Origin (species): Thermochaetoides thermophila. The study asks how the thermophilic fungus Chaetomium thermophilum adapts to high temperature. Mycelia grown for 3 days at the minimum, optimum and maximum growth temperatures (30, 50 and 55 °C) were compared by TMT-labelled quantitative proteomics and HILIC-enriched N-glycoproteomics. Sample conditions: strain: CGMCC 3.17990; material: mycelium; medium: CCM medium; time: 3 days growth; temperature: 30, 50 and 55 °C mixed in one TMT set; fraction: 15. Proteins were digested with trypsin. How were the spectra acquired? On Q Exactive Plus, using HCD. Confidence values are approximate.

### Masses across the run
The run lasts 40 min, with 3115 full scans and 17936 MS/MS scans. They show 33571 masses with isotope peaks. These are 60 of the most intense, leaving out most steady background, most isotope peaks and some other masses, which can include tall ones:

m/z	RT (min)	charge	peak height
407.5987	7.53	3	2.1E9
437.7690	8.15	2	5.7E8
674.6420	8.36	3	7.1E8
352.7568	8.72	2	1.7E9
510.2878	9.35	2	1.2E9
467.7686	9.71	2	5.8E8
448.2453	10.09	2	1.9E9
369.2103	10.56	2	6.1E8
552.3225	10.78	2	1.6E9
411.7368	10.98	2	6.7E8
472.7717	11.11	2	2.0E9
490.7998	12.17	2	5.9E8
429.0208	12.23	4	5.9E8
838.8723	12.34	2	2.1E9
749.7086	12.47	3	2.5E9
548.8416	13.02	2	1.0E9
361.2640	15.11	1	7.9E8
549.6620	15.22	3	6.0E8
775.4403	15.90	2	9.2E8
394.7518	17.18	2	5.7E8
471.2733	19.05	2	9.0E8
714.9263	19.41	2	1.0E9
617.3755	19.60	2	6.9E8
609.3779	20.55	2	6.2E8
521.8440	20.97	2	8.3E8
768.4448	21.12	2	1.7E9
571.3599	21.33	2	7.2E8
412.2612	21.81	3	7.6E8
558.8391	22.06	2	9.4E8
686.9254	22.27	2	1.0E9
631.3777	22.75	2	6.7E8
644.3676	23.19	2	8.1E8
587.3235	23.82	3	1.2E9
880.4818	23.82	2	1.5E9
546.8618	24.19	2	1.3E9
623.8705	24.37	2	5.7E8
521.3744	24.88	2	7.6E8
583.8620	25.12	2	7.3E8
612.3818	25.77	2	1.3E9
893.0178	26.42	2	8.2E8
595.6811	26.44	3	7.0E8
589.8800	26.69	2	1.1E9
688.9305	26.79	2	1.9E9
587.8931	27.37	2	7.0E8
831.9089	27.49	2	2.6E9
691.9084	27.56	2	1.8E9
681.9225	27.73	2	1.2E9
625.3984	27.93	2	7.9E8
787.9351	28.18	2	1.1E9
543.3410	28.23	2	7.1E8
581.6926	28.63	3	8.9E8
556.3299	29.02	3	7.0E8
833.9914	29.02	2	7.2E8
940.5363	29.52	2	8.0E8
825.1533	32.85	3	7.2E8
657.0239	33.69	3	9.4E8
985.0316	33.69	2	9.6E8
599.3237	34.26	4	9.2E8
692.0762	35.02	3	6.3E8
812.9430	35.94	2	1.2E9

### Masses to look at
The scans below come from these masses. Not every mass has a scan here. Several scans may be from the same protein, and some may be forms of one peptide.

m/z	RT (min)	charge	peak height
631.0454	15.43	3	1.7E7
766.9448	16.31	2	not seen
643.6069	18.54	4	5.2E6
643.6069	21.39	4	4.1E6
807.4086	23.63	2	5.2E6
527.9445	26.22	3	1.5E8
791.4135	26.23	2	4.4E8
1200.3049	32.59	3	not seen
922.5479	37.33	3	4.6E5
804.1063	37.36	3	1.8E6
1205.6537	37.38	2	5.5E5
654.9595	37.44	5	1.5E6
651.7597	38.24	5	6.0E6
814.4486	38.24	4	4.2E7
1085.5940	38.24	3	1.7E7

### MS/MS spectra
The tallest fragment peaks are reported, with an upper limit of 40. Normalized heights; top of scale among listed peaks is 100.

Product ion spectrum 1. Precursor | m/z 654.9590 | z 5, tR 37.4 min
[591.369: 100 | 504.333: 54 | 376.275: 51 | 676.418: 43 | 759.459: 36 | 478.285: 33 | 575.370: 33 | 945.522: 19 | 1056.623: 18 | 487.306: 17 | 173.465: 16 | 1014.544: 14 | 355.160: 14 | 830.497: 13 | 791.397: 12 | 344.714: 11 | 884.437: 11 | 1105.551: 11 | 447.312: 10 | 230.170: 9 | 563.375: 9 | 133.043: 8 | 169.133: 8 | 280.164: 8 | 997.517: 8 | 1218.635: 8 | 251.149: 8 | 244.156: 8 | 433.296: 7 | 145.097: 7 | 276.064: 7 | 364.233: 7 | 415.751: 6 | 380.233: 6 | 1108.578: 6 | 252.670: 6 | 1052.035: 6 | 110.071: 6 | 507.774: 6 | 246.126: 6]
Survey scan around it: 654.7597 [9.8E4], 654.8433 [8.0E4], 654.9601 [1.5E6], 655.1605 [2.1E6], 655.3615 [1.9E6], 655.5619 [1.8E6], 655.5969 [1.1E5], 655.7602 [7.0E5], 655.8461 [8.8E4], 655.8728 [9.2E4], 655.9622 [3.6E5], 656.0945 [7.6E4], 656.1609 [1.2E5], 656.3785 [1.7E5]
Match: (+229.16)-TFLPAADC(+57.02)LLEM(+15.99)MILHLPSPVTAQK(+229.16) (50%) or (+229.16)-TFLPAADC(+57.02)LLEMM(+15.99)ILHLPSPVTAQK(+229.16) (50%)
Same sequence; the site is what is uncertain.
Ions assigned for the first candidate: 110.07 imm. H, 133.04 imm. C(cam), 230.17 whole tag, 244.16 y2-NH3++, 251.15 internal-LH, 252.67 y2++, 276.06 internal-DC(+57.02), 355.16 internal-PAAD, 364.23 internal-ILH, 376.28 y1+, 478.29 b2+, 487.31 y2-NH3+, 504.33 y2+, 563.38 a3+, 575.37 y3+, 591.37 b3+, 676.42 y4+, 759.46 b5+, 830.50 b6+, 945.52 b7+, 1056.62 y8+, 1105.55 b8+, 1218.64 b9+

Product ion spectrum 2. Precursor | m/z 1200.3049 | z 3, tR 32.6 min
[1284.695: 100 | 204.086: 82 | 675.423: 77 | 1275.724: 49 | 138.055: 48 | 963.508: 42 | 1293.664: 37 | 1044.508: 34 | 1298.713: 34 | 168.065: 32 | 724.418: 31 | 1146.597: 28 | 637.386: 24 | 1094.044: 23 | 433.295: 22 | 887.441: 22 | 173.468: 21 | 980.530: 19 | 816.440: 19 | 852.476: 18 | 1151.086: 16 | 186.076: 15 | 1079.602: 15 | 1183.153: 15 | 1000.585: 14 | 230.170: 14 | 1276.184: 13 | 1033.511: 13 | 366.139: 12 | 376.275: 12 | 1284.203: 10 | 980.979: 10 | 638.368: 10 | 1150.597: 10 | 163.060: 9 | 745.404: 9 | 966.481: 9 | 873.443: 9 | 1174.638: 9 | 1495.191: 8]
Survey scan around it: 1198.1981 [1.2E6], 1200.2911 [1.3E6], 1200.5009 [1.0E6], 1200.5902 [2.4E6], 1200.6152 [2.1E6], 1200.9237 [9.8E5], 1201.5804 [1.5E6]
Match: (+229.16)-AATSGQAFPQSVFDHWQVLPGGSPLDPTTK(+229.16) selected as M+1 (90%)
Ions assigned: 230.17 whole tag, 376.28 y1+, 675.42 y4+, 745.40 b6+, 816.44 b7+, 887.44 b15++, 963.51 b8+, 1000.59 y7+, 1044.51 b17++, 1094.04 b18++, 1298.71 y11+

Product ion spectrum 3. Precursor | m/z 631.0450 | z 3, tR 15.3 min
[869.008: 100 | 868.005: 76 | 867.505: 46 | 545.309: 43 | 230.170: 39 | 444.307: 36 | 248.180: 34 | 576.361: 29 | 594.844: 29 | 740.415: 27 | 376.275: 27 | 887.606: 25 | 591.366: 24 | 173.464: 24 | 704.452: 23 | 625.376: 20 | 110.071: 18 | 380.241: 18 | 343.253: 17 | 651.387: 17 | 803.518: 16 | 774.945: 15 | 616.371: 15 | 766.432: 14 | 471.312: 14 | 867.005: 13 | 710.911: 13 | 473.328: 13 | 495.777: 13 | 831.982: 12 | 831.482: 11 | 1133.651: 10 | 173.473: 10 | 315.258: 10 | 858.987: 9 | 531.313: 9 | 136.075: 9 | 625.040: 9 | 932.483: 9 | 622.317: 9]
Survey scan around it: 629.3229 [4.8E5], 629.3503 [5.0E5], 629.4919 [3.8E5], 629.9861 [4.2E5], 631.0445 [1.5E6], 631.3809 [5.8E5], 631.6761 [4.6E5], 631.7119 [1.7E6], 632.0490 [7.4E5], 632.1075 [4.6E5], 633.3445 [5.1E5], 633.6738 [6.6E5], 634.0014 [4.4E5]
Match: (+229.16)-IQGPN(+0.98)YTPGK(+229.16)K(+229.16) (98%)
Ions assigned: 136.08 imm. Y, 230.17 whole tag, 315.26 a1+, 343.25 b1+, 376.28 y1+, 444.31 y4++, 471.31 b2+, 576.36 y6++, 625.04 precursor-H2O+++, 625.38 precursor-H2O+++ iso1, 710.91 y9++, 740.42 b5+, 766.43 y10-NH3++, 774.95 y10++, 887.61 y4+

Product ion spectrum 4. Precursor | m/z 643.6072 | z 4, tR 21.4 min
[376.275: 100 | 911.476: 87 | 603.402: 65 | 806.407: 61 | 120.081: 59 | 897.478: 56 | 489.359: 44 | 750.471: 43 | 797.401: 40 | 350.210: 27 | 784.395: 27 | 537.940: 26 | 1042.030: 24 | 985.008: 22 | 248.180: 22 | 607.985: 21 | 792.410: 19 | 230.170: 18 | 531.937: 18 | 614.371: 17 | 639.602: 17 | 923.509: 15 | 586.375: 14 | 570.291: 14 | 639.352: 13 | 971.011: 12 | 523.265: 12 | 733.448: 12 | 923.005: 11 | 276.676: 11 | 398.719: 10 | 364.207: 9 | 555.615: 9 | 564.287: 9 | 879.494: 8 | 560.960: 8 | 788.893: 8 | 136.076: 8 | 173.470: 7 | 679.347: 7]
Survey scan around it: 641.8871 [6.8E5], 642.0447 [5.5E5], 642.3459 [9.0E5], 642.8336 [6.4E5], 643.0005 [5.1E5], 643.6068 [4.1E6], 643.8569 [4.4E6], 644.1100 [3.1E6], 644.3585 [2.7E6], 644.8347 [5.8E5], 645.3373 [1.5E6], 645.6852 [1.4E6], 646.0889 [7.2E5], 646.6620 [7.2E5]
Match: (+229.16)-GH(+57.02)VFSEEQRPGTPLFNIK(+229.16) (35%)
Ions assigned: 120.08 imm. F, 230.17 whole tag, 364.21 b4++, 376.28 y1+, 398.72 b5-H2O++, 489.36 y2+, 537.94 b12+++, 570.29 b13+++, 586.38 y3-NH3+, 603.40 y3+, 607.99 b14+++, 639.35 precursor-NH3++++, 639.60 precursor-NH3++++ iso1, 733.45 y4-NH3+, 750.47 y4+, 797.40 b12-H2O++, 806.41 b12++, 879.49 y13++, 911.48 b14++, 923.01 y14++, 923.51 y14++ iso1, 985.01 b15++, 1042.03 b16++

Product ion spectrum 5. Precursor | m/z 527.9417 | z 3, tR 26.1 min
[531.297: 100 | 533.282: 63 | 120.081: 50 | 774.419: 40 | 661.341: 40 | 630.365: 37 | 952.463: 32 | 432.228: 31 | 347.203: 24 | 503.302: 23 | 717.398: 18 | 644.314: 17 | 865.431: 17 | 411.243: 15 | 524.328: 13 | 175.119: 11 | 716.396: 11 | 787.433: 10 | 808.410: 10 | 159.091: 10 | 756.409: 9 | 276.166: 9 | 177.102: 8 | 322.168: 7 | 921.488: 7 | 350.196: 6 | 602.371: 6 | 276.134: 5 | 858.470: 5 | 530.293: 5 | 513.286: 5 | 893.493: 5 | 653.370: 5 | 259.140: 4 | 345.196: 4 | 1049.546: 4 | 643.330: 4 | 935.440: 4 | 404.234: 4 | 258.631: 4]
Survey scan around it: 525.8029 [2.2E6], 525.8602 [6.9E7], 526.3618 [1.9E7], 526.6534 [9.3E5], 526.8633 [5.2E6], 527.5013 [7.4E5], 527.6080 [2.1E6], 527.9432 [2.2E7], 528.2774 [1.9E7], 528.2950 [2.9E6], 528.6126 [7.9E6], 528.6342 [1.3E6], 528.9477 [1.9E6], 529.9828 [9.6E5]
Match: (+229.16)-DSVVSGFQWATR (90%)
Ions assigned: 120.08 imm. F, 159.09 imm. W, 175.12 y1+, 258.63 y4-NH3++, 259.14 y2-NH3+, 276.13 internal-FQ, 276.17 y2+, 322.17 y5-H2O++, 345.20 b1+, 347.20 y3+, 404.23 a2+, 432.23 b2+, 503.30 a3+, 513.29 b3-H2O+, 531.30 b3+, 533.28 y4+, 602.37 a4+, 630.37 b4+, 643.33 y5-H2O+, 644.31 y5-NH3+, 661.34 y5+, 717.40 b5+, 756.41 b6-H2O+, 774.42 b6+, 808.41 y6+, 865.43 y7+, 893.49 a7+, 921.49 b7+, 935.44 y8-NH3+, 952.46 y8+, 1049.55 b8+

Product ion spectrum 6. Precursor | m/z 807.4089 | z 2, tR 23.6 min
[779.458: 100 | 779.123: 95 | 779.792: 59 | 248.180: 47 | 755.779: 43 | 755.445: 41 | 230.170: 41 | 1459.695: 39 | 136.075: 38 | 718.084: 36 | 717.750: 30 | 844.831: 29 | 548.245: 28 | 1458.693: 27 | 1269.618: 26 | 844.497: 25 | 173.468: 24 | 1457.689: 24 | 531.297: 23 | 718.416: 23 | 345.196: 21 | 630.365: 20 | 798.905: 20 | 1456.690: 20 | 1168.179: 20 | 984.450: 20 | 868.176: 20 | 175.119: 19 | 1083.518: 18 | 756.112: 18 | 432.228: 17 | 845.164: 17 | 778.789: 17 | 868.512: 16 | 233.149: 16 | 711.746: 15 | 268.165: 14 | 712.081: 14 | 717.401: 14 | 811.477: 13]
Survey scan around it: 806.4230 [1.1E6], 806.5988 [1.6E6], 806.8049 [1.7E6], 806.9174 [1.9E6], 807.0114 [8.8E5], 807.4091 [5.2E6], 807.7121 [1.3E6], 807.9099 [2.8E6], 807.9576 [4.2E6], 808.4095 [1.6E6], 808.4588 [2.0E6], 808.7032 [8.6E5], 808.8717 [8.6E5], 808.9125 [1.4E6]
Compared with scan 5, this peptide measures about 32.00 Da heavier. Recurring here: that scan's b1+, b2+, b3+, b4+, b5+ and y1+. Moved by the same mass: that scan's y8+ to 984.45.
Match: (+229.16)-DSVVSGFQW(+31.99)ATR (85%)
Ions assigned: 175.12 y1+, 230.17 whole tag, 345.20 b1+, 432.23 b2+, 531.30 b3+, 548.25 y4-NH3+, 630.37 b4+, 717.40 b5+, 984.45 y8+, 1083.52 y9+, 1269.62 y11+

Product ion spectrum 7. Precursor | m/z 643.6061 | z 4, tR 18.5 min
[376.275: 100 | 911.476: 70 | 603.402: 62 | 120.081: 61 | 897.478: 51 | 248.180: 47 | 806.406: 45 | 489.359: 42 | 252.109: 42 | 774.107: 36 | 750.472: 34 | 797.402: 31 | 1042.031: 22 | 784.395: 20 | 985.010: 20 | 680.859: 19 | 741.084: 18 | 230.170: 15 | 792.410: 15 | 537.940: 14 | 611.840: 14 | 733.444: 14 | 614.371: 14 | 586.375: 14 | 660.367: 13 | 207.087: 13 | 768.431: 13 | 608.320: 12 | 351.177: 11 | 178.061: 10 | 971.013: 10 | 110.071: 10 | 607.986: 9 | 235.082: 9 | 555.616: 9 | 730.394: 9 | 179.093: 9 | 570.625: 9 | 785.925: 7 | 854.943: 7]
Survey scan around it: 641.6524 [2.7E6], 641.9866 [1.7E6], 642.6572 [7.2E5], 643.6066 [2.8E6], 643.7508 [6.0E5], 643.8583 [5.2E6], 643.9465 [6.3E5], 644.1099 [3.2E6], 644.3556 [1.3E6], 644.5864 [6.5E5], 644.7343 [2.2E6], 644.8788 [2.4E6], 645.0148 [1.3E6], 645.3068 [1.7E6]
Match: (+229.16)-GH(+57.02)VFSEEQRPGTPLFNIK(+229.16) (25%) or (+229.16)-GHVFSE(+57.02)EQRPGTPLFNIK(+229.16) (5%) or (+229.16)-GHVFSEE(+57.02)QRPGTPLFNIK(+229.16) (5%)
Same sequence; the site is what is uncertain.
Ions assigned for the first candidate: 110.07 imm. H, 120.08 imm. F, 230.17 whole tag, 376.28 y1+, 489.36 y2+, 537.94 b12+++, 586.38 y3-NH3+, 603.40 y3+, 607.99 b14+++, 608.32 b14+++ iso1, 733.44 y4-NH3+, 750.47 y4+, 797.40 b12-H2O++, 806.41 b12++, 911.48 b14++, 985.01 b15++, 1042.03 b16++

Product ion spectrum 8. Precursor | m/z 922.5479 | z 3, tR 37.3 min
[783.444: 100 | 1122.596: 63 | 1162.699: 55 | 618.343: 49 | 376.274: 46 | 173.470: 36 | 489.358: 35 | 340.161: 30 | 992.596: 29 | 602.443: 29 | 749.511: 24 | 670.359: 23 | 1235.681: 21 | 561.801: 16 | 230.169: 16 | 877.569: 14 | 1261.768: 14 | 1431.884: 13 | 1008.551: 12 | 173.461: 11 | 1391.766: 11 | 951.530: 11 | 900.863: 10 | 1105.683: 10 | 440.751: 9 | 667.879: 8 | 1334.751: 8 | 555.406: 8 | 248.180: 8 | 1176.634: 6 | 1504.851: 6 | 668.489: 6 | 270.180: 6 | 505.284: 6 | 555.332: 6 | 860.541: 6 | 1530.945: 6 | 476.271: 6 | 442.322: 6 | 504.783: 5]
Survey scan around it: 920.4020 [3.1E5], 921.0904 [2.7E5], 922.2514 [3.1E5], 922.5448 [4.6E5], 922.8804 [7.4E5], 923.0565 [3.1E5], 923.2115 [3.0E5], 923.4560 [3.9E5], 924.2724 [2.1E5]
Match: (+229.16)-PIDDLPAGNIVGLVGIDQFLLK(+229.16) (99%)
Ions assigned: 230.17 whole tag, 270.18 internal-IVG, 340.16 internal-PAGN, 376.27 y1+, 489.36 y2+, 555.33 b3+, 602.44 y3+, 670.36 b4+, 749.51 y4+, 783.44 b5+, 860.54 y5-NH3+, 877.57 y5+, 951.53 b7+, 992.60 y6+, 1008.55 b8+, 1105.68 y7+, 1122.60 b9+, 1162.70 y8+, 1235.68 b10+, 1261.77 y9+, 1334.75 b11+, 1391.77 b12+, 1431.88 y11+, 1504.85 b13+, 1530.95 y12+

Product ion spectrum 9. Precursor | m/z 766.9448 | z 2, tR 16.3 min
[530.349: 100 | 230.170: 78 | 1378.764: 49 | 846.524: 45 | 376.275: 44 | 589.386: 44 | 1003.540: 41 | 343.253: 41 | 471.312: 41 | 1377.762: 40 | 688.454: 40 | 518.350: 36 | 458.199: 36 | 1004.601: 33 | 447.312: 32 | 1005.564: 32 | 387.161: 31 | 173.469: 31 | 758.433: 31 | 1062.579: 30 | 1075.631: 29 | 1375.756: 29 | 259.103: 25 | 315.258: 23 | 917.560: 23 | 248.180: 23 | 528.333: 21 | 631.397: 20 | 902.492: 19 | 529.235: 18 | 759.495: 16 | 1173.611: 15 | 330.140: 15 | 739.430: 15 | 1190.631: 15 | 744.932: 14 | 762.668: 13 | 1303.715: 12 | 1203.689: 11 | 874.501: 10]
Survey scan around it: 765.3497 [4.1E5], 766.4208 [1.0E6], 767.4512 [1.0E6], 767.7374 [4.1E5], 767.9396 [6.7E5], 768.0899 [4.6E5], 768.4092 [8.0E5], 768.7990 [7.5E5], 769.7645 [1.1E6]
Against scan 3, this peptide measures about 358.24 Da lighter. The peaks in common include scan 3's b1+, b2+ and y1+.
Match: (+229.16)-IQGPNYTPGK(+229.16) (99%)
Ions assigned: 230.17 whole tag, 315.26 a1+, 343.25 b1+, 376.28 y1+, 471.31 b2+, 528.33 b3+, 530.35 y3+, 631.40 y4+, 739.43 b5+, 758.43 precursor-NH3++, 874.50 a6+, 902.49 b6+, 1003.54 b7+, 1005.56 y7+, 1062.58 y8+, 1173.61 y9-NH3+, 1190.63 y9+

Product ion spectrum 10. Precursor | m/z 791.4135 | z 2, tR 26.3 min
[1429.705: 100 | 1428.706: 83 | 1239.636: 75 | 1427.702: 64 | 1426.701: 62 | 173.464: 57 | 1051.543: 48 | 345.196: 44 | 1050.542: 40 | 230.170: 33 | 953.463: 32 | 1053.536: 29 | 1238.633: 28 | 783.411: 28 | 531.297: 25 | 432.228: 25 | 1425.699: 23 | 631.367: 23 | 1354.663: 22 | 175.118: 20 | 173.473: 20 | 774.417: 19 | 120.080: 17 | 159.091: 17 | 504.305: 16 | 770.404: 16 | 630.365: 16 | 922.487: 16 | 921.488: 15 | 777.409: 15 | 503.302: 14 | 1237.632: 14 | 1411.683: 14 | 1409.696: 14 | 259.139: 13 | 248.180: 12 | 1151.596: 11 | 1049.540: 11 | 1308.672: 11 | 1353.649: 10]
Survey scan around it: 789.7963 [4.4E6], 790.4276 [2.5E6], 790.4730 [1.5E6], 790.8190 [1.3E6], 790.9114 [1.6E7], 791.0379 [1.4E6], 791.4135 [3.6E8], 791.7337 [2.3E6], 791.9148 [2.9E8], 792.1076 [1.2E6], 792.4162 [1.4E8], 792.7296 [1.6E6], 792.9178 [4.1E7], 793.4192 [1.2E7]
The same neutral mass as scan 5, in a different charge state and at about the same time. Recurring here: scan 5's b1+, b2+, b3+, b4+, b6+, b7+, b8+ and y1+.
Match: (+229.16)-DSVVSGFQWATR (99%)
Ions assigned: 120.08 imm. F, 159.09 imm. W, 175.12 y1+, 230.17 whole tag, 259.14 y2-NH3+, 345.20 b1+, 432.23 b2+, 503.30 a3+, 531.30 b3+, 630.37 b4+, 774.42 b6+, 921.49 b7+, 922.49 b7+ iso1, 1049.54 b8+, 1237.63 y11+

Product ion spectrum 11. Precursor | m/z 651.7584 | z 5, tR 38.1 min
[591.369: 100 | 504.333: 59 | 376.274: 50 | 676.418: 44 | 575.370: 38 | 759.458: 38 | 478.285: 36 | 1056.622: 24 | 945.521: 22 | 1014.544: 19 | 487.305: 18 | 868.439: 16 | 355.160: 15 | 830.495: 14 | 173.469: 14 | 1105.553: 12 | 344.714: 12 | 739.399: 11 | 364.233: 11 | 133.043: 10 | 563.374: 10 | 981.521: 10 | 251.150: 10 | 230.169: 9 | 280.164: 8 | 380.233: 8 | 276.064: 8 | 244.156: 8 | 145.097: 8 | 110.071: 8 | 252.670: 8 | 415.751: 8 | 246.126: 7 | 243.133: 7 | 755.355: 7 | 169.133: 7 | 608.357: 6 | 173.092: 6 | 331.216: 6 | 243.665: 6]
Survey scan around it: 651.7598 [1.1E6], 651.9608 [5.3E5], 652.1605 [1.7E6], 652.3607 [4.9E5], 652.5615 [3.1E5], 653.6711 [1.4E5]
Match: (+229.16)-TFLPAADC(+57.02)LLEMMILHLPSPVTAQK(+229.16) (99%)
Ions assigned: 110.07 imm. H, 133.04 imm. C(cam), 145.10 internal-TA-CO, 173.09 internal-TA, 230.17 whole tag, 243.13 internal-LE, 244.16 y2-NH3++, 251.15 internal-LH, 252.67 y2++, 276.06 internal-DC(+57.02), 331.22 b1+, 355.16 internal-PAAD, 364.23 internal-ILH, 376.27 y1+, 478.29 b2+, 487.31 y2-NH3+, 504.33 y2+, 563.37 a3+, 575.37 y3+, 591.37 b3+, 676.42 y4+, 759.46 b5+, 830.50 b6+, 945.52 b7+, 1056.62 y8+, 1105.55 b8+

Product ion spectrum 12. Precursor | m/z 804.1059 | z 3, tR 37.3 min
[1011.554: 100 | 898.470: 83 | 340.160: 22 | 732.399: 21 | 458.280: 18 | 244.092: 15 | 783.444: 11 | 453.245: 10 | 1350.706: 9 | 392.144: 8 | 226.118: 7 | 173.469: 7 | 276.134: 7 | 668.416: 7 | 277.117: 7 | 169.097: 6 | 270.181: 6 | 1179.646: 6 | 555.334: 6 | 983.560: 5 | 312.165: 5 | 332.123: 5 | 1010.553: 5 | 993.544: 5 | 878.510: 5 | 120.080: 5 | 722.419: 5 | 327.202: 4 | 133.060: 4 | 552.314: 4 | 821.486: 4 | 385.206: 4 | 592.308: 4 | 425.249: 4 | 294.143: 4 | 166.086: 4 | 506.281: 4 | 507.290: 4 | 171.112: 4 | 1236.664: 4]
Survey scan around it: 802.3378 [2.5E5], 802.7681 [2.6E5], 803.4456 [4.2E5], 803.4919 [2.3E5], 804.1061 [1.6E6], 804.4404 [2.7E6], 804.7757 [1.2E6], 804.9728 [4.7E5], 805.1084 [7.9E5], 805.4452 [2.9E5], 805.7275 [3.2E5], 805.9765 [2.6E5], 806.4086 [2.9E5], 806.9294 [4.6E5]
Match: (+229.16)-VEPIDDLPAGNIVGLVGIDQF (99%)
Ions assigned: 120.08 imm. F, 166.09 y1+, 169.10 internal-PA, 171.11 internal-GL, 226.12 internal-PAG, 244.09 internal-DQ, 270.18 internal-IVG, 276.13 y2-H2O+, 277.12 y2-NH3+, 294.14 y2+, 327.20 internal-NIV, 340.16 internal-PAGN, 385.21 internal-VGID, 392.14 y3-NH3+, 453.25 internal-PAGNI, 458.28 b2+, 552.31 internal-PAGNIV, 555.33 b3+, 668.42 b4+, 783.44 b5+, 898.47 b6+, 983.56 a7+, 993.54 b7-H2O+, 1011.55 b7+, 1179.65 b9+, 1236.66 b10+, 1350.71 b11+

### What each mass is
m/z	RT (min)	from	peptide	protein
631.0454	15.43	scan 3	(+229.16)-IQGPN(+0.98)YTPGK(+229.16)K(+229.16)	Elongation factor 2 (G0S5T7)
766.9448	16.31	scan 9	(+229.16)-IQGPNYTPGK(+229.16)	Elongation factor 2 (G0S5T7)
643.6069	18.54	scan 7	(+229.16)-GH(+57.02)VFSEEQRPGTPLFNIK(+229.16) (only a guess)	Elongation factor 2 (G0S5T7), if the peptide is right
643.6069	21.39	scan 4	(+229.16)-GH(+57.02)VFSEEQRPGTPLFNIK(+229.16) (only a guess)	Elongation factor 2 (G0S5T7), if the peptide is right
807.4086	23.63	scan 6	(+229.16)-DSVVSGFQW(+31.99)ATR	Elongation factor 2 (G0S5T7)
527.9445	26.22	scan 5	(+229.16)-DSVVSGFQWATR	Elongation factor 2 (G0S5T7)
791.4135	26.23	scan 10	(+229.16)-DSVVSGFQWATR	Elongation factor 2 (G0S5T7)
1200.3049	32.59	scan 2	(+229.16)-AATSGQAFPQSVFDHWQVLPGGSPLDPTTK(+229.16) selected as M+1	Elongation factor 2 (G0S5T7)
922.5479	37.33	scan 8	(+229.16)-PIDDLPAGNIVGLVGIDQFLLK(+229.16)	Elongation factor 2 (G0S5T7)
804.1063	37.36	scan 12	(+229.16)-VEPIDDLPAGNIVGLVGIDQF	Elongation factor 2 (G0S5T7)
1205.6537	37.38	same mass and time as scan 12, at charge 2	(+229.16)-VEPIDDLPAGNIVGLVGIDQF	Elongation factor 2 (G0S5T7)
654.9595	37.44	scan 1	(+229.16)-TFLPAADC(+57.02)LLEM(+15.99)MILHLPSPVTAQK(+229.16) (site uncertain)	Elongation factor 2 (G0S5T7)
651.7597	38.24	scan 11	(+229.16)-TFLPAADC(+57.02)LLEMMILHLPSPVTAQK(+229.16)	Elongation factor 2 (G0S5T7)
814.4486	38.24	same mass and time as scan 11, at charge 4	(+229.16)-TFLPAADC(+57.02)LLEMMILHLPSPVTAQK(+229.16)	Elongation factor 2 (G0S5T7)
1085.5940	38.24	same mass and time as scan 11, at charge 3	(+229.16)-TFLPAADC(+57.02)LLEMMILHLPSPVTAQK(+229.16)	Elongation factor 2 (G0S5T7)

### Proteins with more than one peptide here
- Scans 1, 2, 3, 5, 6, 8, 9, 10, 11 and 12: 7 peptides of Elongation factor 2 (CTHT_0033570, G0S5T7, Chaetomium thermophilum). These scans cover residues 328-352, 415-425, 444-467, 663-674 and 788-817 of its 845 residues. Scans 4 and 7 may belong here too.